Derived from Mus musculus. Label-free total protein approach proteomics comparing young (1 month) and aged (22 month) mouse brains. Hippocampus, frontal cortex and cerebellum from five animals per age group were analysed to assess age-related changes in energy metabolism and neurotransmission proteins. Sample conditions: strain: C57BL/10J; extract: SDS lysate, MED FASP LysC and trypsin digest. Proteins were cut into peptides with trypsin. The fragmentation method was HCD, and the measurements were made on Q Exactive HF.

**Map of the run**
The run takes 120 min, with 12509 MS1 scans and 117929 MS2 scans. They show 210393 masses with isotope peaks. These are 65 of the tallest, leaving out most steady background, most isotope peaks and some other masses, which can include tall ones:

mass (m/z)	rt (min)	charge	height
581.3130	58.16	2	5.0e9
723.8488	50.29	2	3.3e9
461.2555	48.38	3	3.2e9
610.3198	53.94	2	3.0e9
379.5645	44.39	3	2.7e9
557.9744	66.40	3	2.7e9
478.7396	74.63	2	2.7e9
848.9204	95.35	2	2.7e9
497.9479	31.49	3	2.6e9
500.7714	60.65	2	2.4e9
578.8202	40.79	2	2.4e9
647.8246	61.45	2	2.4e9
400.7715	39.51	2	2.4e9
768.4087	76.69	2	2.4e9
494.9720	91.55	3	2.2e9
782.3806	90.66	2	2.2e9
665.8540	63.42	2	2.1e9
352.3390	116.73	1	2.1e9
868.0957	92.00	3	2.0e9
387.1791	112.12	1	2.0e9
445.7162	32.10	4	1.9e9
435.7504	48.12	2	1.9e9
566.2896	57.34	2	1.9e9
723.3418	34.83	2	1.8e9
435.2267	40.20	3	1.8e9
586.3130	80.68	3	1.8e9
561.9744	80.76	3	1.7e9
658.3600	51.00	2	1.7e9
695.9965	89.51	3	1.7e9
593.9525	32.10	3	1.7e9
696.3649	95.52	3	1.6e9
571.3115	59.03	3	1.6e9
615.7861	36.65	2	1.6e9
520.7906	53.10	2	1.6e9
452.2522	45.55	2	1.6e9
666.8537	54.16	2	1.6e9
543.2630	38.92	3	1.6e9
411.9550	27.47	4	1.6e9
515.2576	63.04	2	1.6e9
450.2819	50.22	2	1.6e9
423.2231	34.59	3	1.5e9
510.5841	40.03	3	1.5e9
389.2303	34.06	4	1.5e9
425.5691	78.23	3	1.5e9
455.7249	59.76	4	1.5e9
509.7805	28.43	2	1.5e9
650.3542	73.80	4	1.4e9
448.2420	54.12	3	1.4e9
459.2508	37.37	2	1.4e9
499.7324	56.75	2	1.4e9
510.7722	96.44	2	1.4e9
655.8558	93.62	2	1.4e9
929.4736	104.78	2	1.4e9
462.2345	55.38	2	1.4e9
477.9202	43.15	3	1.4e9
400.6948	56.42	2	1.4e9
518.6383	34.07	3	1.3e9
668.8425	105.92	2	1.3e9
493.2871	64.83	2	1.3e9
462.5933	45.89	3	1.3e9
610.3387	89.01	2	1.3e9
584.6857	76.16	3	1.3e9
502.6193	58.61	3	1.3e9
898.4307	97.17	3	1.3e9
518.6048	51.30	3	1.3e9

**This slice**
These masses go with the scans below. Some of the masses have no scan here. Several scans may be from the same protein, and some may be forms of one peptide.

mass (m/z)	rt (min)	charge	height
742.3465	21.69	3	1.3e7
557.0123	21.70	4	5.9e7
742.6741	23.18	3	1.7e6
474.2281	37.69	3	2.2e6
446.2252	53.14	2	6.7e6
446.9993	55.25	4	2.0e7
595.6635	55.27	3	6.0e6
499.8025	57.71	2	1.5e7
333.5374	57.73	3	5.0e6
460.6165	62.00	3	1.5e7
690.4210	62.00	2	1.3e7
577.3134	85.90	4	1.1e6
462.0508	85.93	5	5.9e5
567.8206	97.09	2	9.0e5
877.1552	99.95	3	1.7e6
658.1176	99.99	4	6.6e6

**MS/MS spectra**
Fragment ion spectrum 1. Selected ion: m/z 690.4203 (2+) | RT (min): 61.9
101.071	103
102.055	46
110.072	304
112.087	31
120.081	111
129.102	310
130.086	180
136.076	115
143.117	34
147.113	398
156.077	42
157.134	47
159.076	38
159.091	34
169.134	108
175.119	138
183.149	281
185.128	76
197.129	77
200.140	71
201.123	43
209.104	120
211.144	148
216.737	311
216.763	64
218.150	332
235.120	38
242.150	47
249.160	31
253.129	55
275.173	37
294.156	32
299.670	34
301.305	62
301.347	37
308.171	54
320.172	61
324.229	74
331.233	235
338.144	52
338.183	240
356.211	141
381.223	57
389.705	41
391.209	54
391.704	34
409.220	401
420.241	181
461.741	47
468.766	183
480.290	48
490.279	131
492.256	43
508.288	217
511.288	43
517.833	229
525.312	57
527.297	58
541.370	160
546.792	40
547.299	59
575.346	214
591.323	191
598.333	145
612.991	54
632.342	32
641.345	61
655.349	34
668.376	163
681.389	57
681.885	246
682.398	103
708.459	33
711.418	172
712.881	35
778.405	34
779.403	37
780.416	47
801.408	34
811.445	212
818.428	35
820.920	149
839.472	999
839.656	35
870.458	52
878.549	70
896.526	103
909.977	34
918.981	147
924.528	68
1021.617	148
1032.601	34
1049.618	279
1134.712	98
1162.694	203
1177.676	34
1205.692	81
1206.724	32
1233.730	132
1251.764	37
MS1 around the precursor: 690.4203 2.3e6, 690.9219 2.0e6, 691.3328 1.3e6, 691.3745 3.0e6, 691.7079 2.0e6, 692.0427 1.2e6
Candidates, best first:
  RLQEALQPILAK	99%
Source protein: Regulator of G-protein signaling 14 (Rgs14, P97492)
Assigned peaks: 101.071 imm Q | 102.055 imm E | 112.087 imm R-NH3 | 129.102 y1-H2O | 130.086 y1-NH3 | 147.113 y1 | 200.140 y2-H2O | 201.123 y2-NH3 | 218.150 y2 | 324.229 internal PIL | 331.233 y3 | 356.211 b6++ | 381.223 b3-NH3 | 420.241 b7++ | 468.766 b8++ | 525.312 b9++ | 527.297 b4 | 541.370 y5 | 598.333 b5 | 711.418 b6 | 839.472 b7 | 1021.617 a9 | 1049.618 b9 | 1162.694 b10 | 1233.730 b11

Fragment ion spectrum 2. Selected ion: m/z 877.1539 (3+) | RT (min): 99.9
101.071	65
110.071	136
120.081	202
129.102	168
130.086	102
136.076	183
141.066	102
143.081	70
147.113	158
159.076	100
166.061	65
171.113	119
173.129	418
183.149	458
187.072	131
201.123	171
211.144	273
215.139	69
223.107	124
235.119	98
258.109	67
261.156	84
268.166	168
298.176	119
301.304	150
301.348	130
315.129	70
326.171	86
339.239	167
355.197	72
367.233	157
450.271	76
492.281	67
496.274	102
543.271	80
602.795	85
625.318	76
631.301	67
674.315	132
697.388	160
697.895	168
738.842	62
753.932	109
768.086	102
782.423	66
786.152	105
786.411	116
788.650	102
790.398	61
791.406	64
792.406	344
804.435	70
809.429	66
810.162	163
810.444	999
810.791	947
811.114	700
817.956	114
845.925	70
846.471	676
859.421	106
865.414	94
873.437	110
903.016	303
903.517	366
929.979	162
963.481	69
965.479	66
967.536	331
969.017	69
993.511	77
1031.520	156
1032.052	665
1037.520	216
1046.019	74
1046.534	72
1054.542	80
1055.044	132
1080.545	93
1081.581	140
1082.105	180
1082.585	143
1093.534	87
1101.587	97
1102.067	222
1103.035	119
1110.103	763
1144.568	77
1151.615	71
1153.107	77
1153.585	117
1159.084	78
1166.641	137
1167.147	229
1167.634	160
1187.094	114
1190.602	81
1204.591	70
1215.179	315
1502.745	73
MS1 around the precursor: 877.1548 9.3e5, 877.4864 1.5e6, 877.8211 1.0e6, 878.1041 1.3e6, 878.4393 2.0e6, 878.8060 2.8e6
Candidates, best first:
  SLPLGVEELGQLPLAEGPCGRPLRK	99%
Source protein: Regulator of G-protein signaling 14 (Rgs14, P97492)
Assigned peaks: 101.071 imm Q | 129.102 y1-H2O | 130.086 y1-NH3 | 147.113 y1 | 173.129 a2 | 201.123 b2 | 258.109 internal AEG | 268.166 internal PLG | 298.176 b3 | 367.233 internal PLGV | 450.271 b5-H2O | 492.281 y9++ | 496.274 internal PLGVE | 625.318 internal PLGVEE | 697.388 y13++ | 697.895 y13++ isotope | 753.932 y14++ | 810.444 y23+++ | 817.956 y15++ | 846.471 y16++ | 903.016 y17++ | 903.517 y17++ isotope | 967.536 y18++ | 1032.052 y19++ | 1081.581 y20++ | 1101.587 y21-NH3++ | 1110.103 y21++ | 1166.641 y22++ | 1167.147 y22++ isotope | 1215.179 y23++

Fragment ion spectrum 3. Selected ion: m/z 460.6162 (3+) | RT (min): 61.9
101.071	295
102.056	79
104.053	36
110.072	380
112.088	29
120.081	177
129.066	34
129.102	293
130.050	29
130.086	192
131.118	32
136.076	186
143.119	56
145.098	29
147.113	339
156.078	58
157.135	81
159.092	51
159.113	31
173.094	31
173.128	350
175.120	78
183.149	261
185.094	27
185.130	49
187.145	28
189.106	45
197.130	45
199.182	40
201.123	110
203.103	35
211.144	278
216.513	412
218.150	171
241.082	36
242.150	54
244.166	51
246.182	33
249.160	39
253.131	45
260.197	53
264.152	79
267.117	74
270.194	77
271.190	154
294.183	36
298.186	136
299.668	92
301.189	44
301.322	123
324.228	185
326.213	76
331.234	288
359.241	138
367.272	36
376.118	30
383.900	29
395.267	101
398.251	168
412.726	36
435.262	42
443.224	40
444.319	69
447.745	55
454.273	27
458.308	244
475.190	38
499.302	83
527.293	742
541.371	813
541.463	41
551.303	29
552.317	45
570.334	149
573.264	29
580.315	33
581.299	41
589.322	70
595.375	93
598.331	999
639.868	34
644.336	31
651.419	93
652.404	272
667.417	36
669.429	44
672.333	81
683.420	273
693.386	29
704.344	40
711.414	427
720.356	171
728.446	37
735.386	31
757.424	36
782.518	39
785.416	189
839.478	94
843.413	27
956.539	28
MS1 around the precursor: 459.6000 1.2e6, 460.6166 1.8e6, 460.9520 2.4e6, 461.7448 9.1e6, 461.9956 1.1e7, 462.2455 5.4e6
Same neutral mass as scan 1, at another charge and at about the same time. The peaks in common include scan 1's b4, b5, b6, b7, y1, y2, y3 and y5.
Candidates, best first:
  RLQEALQPILAK	99%
Source protein: Regulator of G-protein signaling 14 (Rgs14, P97492)
Assigned peaks: 101.071 imm Q | 102.056 imm E | 112.088 imm R-NH3 | 129.102 y1-H2O | 130.086 y1-NH3 | 147.113 y1 | 157.135 internal AL-CO | 183.149 internal PI-CO | 185.130 internal AL | 201.123 y2-NH3 | 211.144 internal PI | 218.150 y2 | 242.150 internal LQ | 264.152 b4++ | 270.194 b2 | 271.190 y5++ | 299.668 b5++ | 324.228 internal PIL | 331.234 y3 | 395.267 internal PILA | 398.251 b3 | 444.319 y4 | 499.302 a4 | 527.293 b4 | 541.371 y5 | 570.334 a5 | 580.315 b5-H2O | 581.299 b5-NH3 | 598.331 b5 | 652.404 y6-NH3 | 669.429 y6 | 683.420 a6 | 711.414 b6 | 782.518 y7 | 839.478 b7

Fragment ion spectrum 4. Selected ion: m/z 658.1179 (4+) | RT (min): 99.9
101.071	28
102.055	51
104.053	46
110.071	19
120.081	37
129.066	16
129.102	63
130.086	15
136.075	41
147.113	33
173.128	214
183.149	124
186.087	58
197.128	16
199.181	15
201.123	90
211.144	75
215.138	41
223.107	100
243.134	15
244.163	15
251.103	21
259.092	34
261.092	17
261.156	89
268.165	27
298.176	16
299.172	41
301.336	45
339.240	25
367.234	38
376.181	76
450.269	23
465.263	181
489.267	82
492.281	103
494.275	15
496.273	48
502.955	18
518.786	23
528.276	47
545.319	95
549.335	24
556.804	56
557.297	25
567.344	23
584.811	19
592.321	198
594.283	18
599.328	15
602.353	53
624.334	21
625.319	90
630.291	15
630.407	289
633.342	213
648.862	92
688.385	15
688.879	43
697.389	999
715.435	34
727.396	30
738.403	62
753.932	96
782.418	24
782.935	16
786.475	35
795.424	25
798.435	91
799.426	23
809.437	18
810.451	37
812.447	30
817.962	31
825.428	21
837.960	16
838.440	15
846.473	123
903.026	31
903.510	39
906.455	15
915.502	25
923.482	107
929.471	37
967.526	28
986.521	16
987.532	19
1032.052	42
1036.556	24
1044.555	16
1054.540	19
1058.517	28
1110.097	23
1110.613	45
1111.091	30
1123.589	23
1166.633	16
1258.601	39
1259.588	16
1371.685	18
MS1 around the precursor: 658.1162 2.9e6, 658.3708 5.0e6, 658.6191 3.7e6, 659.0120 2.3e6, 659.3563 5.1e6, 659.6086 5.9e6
Same neutral mass as scan 2, at another charge and at about the same time. Recurring here: scan 2's y15++, y16++, y17++, y18++, y19++, y21++, y22++ and y23+++.
Candidates, best first:
  SLPLGVEELGQLPLAEGPCGRPLRK	99%
Source protein: Regulator of G-protein signaling 14 (Rgs14, P97492)
Assigned peaks: 101.071 imm Q | 102.055 imm E | 129.102 y1-H2O | 130.086 y1-NH3 | 147.113 y1 | 173.128 a2 | 183.149 internal LP-CO | 186.087 internal GQ | 201.123 b2 | 211.144 internal LP | 215.138 internal EL-CO | 243.134 internal EL | 259.092 internal EE | 268.165 internal PLG | 298.176 b3 | 299.172 internal LGQ | 367.234 internal PLGV | 450.269 b5-H2O | 465.263 y13+++ | 492.281 y9++ | 496.273 internal PLGVE | 502.955 y14+++ | 549.335 b6-H2O | 556.804 y10++ | 567.344 b6 | 592.321 y11++ | 602.353 y17+++ | 625.319 internal PLGVEE | 648.862 y12++ | 688.879 y13-NH3++ | 697.389 y13++ | 753.932 y14++ | 809.437 y15-NH3++ | 810.451 y23+++ | 812.447 y7-NH3 | 817.962 y15++ | 825.428 b8 | 837.960 y16-NH3++ | 846.473 y16++ | 903.026 y17++ | 967.526 y18++ | 1032.052 y19++ | 1110.097 y21++ | 1123.589 b11 | 1166.633 y22++

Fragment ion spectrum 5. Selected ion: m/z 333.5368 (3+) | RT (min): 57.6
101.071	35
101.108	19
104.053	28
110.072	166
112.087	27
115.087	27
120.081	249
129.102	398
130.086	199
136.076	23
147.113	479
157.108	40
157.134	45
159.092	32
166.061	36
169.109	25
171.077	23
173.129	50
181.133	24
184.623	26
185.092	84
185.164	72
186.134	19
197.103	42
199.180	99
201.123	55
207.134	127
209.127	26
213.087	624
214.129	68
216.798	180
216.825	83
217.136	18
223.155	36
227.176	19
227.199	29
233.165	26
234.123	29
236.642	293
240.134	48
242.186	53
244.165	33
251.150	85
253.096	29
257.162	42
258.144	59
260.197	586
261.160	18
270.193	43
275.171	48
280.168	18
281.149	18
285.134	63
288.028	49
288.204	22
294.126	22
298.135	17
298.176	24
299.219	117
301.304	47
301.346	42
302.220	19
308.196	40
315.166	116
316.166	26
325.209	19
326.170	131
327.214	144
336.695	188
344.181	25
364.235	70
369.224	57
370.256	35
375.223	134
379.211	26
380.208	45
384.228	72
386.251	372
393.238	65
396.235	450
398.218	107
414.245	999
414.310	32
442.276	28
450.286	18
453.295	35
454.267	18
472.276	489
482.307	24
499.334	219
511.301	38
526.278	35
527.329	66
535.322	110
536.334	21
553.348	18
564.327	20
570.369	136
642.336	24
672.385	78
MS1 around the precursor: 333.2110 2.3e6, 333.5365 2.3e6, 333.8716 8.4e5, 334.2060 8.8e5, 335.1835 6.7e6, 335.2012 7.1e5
Candidates, best first:
  RGLSLPDIK	99%
Source protein: Regulator of G-protein signaling 14 (Rgs14, P97492)
Assigned peaks: 101.108 imm K | 112.087 imm R-NH3 | 129.102 y1-H2O | 130.086 y1-NH3 | 147.113 y1 | 173.129 internal LS-CO | 185.092 internal PD-CO | 186.134 a2 | 197.103 b2-NH3 | 201.123 internal LS | 213.087 internal PD | 214.129 b2 | 236.642 y4++ | 240.134 internal GLS-H2O | 242.186 y2-H2O | 258.144 internal GLS | 260.197 y2 | 280.168 internal SLP-H2O | 298.176 internal SLP | 299.219 a3 | 326.170 internal LPD | 327.214 b3 | 375.223 y3 | 386.251 a4 | 393.238 y7++ | 396.235 b4-H2O | 414.245 b4 | 454.267 y4-H2O | 472.276 y4 | 499.334 a5 | 527.329 b5 | 672.385 y6

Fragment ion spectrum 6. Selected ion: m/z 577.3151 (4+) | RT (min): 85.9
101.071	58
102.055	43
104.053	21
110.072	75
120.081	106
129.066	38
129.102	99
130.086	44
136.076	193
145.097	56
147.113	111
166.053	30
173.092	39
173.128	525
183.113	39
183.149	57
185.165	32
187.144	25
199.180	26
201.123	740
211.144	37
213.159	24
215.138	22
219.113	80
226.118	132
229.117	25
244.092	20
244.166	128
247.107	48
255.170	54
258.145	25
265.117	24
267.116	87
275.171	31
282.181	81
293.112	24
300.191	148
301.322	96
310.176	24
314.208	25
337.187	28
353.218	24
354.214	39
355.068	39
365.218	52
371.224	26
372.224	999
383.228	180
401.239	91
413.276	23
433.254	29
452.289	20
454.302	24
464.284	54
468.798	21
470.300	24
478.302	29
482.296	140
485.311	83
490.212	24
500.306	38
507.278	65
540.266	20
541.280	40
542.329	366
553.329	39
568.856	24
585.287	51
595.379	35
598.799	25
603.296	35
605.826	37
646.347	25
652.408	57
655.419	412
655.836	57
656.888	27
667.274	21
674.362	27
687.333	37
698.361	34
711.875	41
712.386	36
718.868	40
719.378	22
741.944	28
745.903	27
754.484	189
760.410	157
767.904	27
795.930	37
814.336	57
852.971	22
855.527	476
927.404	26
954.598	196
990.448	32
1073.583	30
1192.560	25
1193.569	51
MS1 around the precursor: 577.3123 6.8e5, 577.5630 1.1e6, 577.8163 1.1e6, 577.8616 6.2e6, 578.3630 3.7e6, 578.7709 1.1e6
Candidates, best first:
  TATDTLIAPLLDAGARAAHHYK	90%
Source protein: Pannexin-2 (Panx2, Q6IMP4)
Assigned peaks: 110.072 imm H | 129.102 y1-H2O | 130.086 y1-NH3 | 136.076 imm Y | 145.097 a2 | 147.113 y1 | 173.092 b2 | 219.113 y5+++ | 310.176 y2 | 490.212 b5 | 507.278 y14+++ | 541.280 y10++ | 585.287 b6-H2O | 598.799 y11++ | 603.296 b6 | 646.347 y12-H2O++ | 698.361 b7-H2O | 711.875 y13++ | 760.410 y14++ | 795.930 y15++ | 852.971 b18-H2O++

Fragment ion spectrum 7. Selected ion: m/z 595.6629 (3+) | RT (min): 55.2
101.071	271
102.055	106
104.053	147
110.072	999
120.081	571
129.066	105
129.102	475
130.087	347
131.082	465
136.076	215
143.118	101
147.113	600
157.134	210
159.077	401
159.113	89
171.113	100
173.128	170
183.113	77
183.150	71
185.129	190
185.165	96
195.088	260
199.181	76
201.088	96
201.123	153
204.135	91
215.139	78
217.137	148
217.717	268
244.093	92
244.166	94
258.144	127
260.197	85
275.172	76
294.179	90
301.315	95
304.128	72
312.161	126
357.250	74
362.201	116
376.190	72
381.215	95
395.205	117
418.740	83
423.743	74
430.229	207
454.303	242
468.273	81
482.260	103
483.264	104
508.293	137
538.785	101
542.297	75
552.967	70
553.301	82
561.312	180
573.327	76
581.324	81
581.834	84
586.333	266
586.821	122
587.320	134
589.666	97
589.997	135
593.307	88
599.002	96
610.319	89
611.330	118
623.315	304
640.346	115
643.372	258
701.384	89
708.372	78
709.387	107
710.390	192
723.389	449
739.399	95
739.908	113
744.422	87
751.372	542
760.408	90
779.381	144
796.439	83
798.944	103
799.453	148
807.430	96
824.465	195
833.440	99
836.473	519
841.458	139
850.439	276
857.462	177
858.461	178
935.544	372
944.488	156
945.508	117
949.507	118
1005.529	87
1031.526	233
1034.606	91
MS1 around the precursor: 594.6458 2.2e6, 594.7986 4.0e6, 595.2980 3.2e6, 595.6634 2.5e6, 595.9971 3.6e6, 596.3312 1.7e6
Candidates, best first:
  HGLSLDQVVLHRPGEK	99%
Source protein: Regulator of G-protein signaling 14 (Rgs14, P97492)
Assigned peaks: 101.071 imm Q | 102.055 imm E | 110.072 imm H | 129.102 y1-H2O | 130.087 y1-NH3 | 143.118 internal GL-CO | 147.113 y1 | 171.113 internal GL | 173.128 internal LS-CO | 183.113 internal LS-H2O | 195.088 b2 | 201.123 internal LS | 244.093 internal DQ | 258.144 y2-H2O | 312.161 b6++ | 362.201 y6++ | 376.190 b7++ | 395.205 b4 | 418.740 y7++ | 430.229 y4 | 468.273 y8++ | 508.293 b5 | 573.327 y10-NH3++ | 581.834 y10++ | 586.333 y5 | 589.666 parent-H2O+++ | 589.997 parent-NH3+++ | 623.315 b6 | 723.389 y6 | 739.399 y13++ | 751.372 b7 | 824.465 y15++ | 836.473 y7 | 850.439 b8 | 935.544 y8 | 949.507 b9 | 1034.606 y9
Probable co-eluting peptide: SASSFVQTSFK, 2+, precursor 594.80. Ions: 159.077 b2 | 294.179 y2 | 381.215 y3 | 482.260 y4 | 610.319 y5 | 709.387 y6

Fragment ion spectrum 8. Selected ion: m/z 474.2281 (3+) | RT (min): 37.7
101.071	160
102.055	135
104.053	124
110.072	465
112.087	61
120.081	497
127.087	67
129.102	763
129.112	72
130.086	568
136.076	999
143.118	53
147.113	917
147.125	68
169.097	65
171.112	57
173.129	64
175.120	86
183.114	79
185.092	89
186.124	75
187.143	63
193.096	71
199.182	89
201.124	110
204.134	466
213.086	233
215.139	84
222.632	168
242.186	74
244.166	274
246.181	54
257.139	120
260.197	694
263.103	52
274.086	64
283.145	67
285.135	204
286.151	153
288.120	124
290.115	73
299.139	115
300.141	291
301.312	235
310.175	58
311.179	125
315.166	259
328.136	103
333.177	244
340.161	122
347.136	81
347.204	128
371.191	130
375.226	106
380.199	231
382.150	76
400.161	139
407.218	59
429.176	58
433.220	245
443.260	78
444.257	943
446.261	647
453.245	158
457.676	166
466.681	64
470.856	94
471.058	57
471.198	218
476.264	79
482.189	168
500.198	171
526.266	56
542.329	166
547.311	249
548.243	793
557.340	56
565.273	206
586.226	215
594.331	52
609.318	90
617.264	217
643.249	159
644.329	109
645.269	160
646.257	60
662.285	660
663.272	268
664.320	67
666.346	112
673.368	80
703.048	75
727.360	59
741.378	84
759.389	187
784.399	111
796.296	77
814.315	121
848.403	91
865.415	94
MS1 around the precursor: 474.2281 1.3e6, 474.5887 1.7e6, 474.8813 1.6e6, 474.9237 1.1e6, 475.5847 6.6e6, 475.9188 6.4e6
Candidates, best first:
  REFDNPDTADLK	99%
Source protein: RCC1 and BTB domain-containing protein 2 (Rcbtb2, Q99LJ7)
Assigned peaks: 102.055 imm E | 112.087 imm R-NH3 | 120.081 imm F | 129.102 y1-H2O | 129.112 a1 | 130.086 y1-NH3 | 147.113 y1 | 242.186 y2-H2O | 260.197 y2 | 286.151 b2 | 288.120 internal DTA | 371.191 y7-H2O++ | 375.226 y3 | 380.199 y7++ | 429.176 b7-NH3++ | 433.220 b3 | 446.261 y4 | 500.198 internal PDTAD | 547.311 y5 | 548.243 b4 | 644.329 y6-H2O | 645.269 b5-NH3 | 662.285 b5 | 741.378 y7-H2O | 759.389 y7
Probable co-eluting peptide: HFDADGNGYIEGK, 3+, precursor 474.88. Ions: 204.134 y2 | 285.135 b2 | 333.177 y3 | 400.161 b3 | 471.198 b4 | 586.226 b5 | 643.249 b6 | 666.346 y6 | 814.315 b8

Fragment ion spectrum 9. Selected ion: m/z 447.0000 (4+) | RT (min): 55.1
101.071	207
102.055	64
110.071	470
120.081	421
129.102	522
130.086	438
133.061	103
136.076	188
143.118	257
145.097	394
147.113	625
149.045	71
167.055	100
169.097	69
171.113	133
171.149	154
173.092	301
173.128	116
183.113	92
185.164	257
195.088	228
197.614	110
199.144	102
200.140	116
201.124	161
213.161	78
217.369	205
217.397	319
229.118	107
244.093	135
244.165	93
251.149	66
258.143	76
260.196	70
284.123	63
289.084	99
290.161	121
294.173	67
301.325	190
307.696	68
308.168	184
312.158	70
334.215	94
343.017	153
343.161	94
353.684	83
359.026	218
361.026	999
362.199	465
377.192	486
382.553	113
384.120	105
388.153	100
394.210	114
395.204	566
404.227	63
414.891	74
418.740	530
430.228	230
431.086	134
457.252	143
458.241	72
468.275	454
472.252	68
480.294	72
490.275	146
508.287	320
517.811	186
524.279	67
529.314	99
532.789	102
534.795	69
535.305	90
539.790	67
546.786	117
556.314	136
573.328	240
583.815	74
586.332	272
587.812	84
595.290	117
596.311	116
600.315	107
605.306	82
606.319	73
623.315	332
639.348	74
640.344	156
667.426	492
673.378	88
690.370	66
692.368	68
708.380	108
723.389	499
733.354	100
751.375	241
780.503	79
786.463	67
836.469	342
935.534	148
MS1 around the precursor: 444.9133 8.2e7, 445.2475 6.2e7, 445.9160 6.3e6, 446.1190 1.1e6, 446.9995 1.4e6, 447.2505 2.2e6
Same neutral mass as scan 7, at another charge and at about the same time. Shared peaks include that scan's y4, y5, y6, y6++, y7, y7++, y8 and y8++.
Candidates, best first:
  HGLSLDQVVLHRPGEK	99%
Source protein: Regulator of G-protein signaling 14 (Rgs14, P97492)
Assigned peaks: 101.071 imm Q | 102.055 imm E | 110.071 imm H | 129.102 y1-H2O | 130.086 y1-NH3 | 143.118 internal GL-CO | 147.113 y1 | 171.113 internal GL | 171.149 internal VV-CO | 173.128 internal LS-CO | 183.113 internal LS-H2O | 185.164 internal VL-CO | 195.088 b2 | 199.144 internal VV | 201.124 internal LS | 213.161 internal VL | 229.118 internal LD | 244.093 internal DQ | 251.149 internal LH | 258.143 y2-H2O | 284.123 internal PGE | 290.161 b3-H2O | 308.168 b3 | 312.158 b6++ | 343.161 internal DQV | 353.684 y6-NH3++ | 362.199 y6++ | 377.192 b4-H2O | 395.204 b4 | 418.740 y7++ | 430.228 y4 | 468.275 y8++ | 480.294 a5 | 490.275 b5-H2O | 508.287 b5 | 517.811 y9++ | 573.328 y10-NH3++ | 586.332 y5 | 605.306 b6-H2O | 623.315 b6 | 639.348 y11++ | 723.389 y6 | 733.354 b7-H2O | 751.375 b7 | 836.469 y7 | 935.534 y8

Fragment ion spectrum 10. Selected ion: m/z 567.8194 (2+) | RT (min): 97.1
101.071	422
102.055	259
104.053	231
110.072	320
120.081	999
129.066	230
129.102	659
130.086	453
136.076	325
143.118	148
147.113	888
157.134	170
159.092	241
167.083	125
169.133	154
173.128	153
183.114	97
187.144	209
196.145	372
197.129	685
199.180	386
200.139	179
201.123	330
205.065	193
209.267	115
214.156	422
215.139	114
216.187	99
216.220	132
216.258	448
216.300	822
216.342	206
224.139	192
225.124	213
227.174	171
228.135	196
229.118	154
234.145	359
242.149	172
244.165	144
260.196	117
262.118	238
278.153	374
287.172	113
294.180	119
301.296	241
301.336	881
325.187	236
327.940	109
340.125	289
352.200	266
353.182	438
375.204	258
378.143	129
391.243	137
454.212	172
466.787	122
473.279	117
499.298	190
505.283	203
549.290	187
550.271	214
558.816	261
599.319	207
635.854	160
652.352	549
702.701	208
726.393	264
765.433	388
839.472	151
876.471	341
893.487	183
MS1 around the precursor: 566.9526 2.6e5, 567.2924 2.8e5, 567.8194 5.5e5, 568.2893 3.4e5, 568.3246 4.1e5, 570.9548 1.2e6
Candidates, best first:
  QLQIFNLMK	99%
Source protein: Regulator of G-protein signaling 14 (Rgs14, P97492) (or a close relative)
Assigned peaks: 101.071 a1 | 104.053 imm M | 120.081 imm F | 129.102 y1-H2O | 130.086 y1-NH3 | 147.113 y1 | 214.156 a2 | 224.139 b2-H2O | 225.124 b2-NH3 | 242.149 b2 | 278.153 y2 | 352.200 b3-H2O | 353.182 b3-NH3 | 375.204 internal IFN | 391.243 y3 | 505.283 y4 | 558.816 parent-H2O++ | 652.352 y5 | 726.393 b6-H2O | 765.433 y6 | 839.472 b7-H2O | 876.471 y7-NH3 | 893.487 y7

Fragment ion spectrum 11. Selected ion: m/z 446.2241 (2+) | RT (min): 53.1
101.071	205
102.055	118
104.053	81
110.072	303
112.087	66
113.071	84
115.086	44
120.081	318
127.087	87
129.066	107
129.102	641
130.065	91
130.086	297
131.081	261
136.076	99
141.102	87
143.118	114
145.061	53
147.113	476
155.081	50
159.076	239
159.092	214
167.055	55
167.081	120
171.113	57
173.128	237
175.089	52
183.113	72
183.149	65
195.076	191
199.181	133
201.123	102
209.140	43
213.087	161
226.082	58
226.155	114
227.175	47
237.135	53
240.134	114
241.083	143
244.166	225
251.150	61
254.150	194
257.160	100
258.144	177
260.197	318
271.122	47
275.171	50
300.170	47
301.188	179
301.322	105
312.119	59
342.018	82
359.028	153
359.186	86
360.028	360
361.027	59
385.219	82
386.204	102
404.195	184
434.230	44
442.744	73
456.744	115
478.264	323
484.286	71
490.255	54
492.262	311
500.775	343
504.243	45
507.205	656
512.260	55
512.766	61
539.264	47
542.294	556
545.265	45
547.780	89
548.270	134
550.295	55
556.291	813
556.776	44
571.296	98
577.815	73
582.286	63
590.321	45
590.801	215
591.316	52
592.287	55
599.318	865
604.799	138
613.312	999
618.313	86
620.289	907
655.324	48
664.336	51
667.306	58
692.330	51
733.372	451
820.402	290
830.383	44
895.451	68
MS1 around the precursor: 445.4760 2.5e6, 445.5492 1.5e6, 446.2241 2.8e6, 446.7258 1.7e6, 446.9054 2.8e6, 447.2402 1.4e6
Candidates, best first:
  ASLLCCGPK	99%
Source protein: Ribonuclease kappa (Rnasek, Q8K3C0)
Assigned peaks: 129.102 y1-H2O | 130.086 y1-NH3 | 131.081 a2 | 147.113 y1 | 159.076 b2 | 226.155 y2-H2O | 244.166 y2 | 254.150 b3-H2O | 301.188 y3 | 404.195 y4 | 507.205 y5 | 620.289 y6 | 733.372 y7 | 820.402 y8

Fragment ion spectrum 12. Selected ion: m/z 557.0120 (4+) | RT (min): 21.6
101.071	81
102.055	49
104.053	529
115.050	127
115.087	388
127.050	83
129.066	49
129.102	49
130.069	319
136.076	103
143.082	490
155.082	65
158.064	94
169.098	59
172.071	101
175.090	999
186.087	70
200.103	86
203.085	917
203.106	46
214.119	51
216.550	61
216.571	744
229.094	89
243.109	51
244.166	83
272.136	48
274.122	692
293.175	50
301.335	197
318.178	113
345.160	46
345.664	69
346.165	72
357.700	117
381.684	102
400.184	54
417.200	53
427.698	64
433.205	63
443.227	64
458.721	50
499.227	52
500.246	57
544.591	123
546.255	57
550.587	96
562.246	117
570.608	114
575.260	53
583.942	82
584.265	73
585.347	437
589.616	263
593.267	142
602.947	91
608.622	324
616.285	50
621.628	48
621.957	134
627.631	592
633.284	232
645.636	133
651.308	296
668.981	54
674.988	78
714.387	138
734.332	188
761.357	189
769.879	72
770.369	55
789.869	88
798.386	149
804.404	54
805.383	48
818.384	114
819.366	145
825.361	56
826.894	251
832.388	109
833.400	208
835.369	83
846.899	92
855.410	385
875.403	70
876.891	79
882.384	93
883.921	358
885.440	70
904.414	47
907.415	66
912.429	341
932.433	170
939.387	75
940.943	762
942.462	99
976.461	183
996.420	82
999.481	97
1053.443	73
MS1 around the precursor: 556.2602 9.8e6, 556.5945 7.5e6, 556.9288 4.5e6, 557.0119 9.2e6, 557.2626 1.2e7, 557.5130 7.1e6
Candidates, best first:
  MAAAGGGGGGGRYYGGGNEGGRAPK	99%
Source protein: Heterogeneous nuclear ribonucleoprotein L (Hnrnpl, Q8R081)
Assigned peaks: 101.071 internal AG-CO | 102.055 imm E | 104.053 imm M | 115.050 internal GG | 115.087 internal AA-CO | 129.066 internal AG | 129.102 y1-H2O | 136.076 imm Y | 143.082 internal AA | 169.098 internal AP | 172.071 internal GN | 175.090 a2 | 186.087 internal AGG | 200.103 internal AAG | 203.085 b2 | 214.119 internal AAA | 229.094 internal GGN | 243.109 internal AGGG | 244.166 y2 | 274.122 b3 | 293.175 y6++ | 345.160 b4 | 357.700 y7++ | 443.227 y9++ | 500.246 y11++ | 570.608 y18+++ | 585.347 y6 | 589.616 y19+++ | 608.622 y20+++ | 627.631 y21+++ | 633.284 b15-H2O++ | 651.308 y22+++ | 674.988 y23+++ | 714.387 y7 | 761.357 y15-NH3++ | 769.879 y15++ | 789.869 y16-NH3++ | 798.386 y16++ | 818.384 y17-NH3++ | 826.894 y17++ | 846.899 y18-NH3++ | 855.410 y18++ | 875.403 y19-NH3++ | 883.921 y19++ | 912.429 y20++ | 932.433 y21-NH3++ | 940.943 y21++ | 976.461 y22++

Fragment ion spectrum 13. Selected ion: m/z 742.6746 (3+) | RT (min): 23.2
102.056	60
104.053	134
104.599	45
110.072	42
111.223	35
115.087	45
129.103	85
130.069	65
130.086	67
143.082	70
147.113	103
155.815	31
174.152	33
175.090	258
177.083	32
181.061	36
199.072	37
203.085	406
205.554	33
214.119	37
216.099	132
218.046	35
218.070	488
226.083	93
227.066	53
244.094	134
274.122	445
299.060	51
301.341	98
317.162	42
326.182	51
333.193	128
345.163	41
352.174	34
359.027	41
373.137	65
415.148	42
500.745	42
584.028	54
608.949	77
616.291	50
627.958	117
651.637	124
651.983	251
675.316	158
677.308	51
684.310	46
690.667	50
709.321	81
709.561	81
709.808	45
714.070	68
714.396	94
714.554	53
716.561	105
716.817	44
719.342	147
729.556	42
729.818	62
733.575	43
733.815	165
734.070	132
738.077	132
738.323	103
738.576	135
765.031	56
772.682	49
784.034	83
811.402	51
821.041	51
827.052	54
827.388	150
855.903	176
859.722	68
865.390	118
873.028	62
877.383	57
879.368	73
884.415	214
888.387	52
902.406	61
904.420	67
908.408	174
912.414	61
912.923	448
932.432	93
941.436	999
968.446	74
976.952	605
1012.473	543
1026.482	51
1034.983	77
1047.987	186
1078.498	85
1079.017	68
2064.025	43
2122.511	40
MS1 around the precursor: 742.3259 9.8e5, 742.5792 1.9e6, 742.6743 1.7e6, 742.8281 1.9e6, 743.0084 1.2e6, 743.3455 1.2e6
Relative to scan 12, this peptide measures about 0.98 Da heavier. The peaks in common include that scan's b2, b3, b4 and y7. Shifted by that mass, divided by the ion's charge: that scan's y11++ to 500.745, y17++ to 827.388, y18++ to 855.903, y19++ to 884.415, y20++ to 912.923.
Candidates, best first:
  MAAAGGGGGGGRYYGGGN[+0.9840]EGGRAPK	70%
  none of these	30%
Source protein: Heterogeneous nuclear ribonucleoprotein L (Hnrnpl, Q8R081), if the peptide is right
Assigned peaks: 102.056 imm E | 104.053 imm M | 115.087 internal AA-CO | 129.103 y1-H2O | 130.086 y1-NH3 | 143.082 internal AA | 147.113 y1 | 175.090 a2 | 203.085 b2 | 214.119 internal AAA | 226.083 internal EGG-H2O | 244.094 internal EGG | 274.122 b3 | 317.162 a4 | 345.163 b4 | 500.745 y11++ | 651.637 y22+++ | 675.316 y23+++ | 714.396 y7 | 811.402 y8-H2O | 827.388 y17++ | 855.903 y18++ | 884.415 y19++ | 904.420 y20-NH3++ | 912.923 y20++ | 932.432 y21-H2O++ | 941.436 y21++ | 968.446 y22-NH3++ | 976.952 y22++ | 1012.473 y23++ | 1047.987 y24++

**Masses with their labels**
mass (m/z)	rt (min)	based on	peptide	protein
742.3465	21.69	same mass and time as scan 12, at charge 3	MAAAGGGGGGGRYYGGGNEGGRAPK	Hnrnpl
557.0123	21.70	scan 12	MAAAGGGGGGGRYYGGGNEGGRAPK	Hnrnpl
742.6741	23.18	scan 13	MAAAGGGGGGGRYYGGGN[+0.9840]EGGRAPK (uncertain)	Hnrnpl, if the peptide is right
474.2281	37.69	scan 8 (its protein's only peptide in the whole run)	REFDNPDTADLK	Rcbtb2 (rests on one peptide)
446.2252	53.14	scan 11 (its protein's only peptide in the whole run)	ASLLCCGPK	Rnasek (rests on one peptide)
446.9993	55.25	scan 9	HGLSLDQVVLHRPGEK	Rgs14
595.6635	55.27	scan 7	HGLSLDQVVLHRPGEK	Rgs14
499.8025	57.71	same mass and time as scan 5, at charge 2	RGLSLPDIK	Rgs14
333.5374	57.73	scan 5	RGLSLPDIK	Rgs14
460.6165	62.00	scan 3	RLQEALQPILAK	Rgs14
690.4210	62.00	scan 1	RLQEALQPILAK	Rgs14
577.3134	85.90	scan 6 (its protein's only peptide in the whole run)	TATDTLIAPLLDAGARAAHHYK	Panx2 (rests on one peptide)
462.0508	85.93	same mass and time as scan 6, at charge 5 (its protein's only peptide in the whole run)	TATDTLIAPLLDAGARAAHHYK	Panx2 (rests on one peptide)
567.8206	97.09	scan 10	QLQIFNLMK	Rgs14 (or a close relative)
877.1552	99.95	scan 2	SLPLGVEELGQLPLAEGPCGRPLRK	Rgs14
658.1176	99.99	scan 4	SLPLGVEELGQLPLAEGPCGRPLRK	Rgs14

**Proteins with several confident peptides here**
- Scans 1, 2, 3, 4, 5, 7, 9 and 10: 5 peptides of Regulator of G-protein signaling 14 (Rgs14, P97492). These scans cover residues 159-167, 218-242, 336-344 and 397-424 of its 547 residues. 1 of the peptides could also come from a close relative.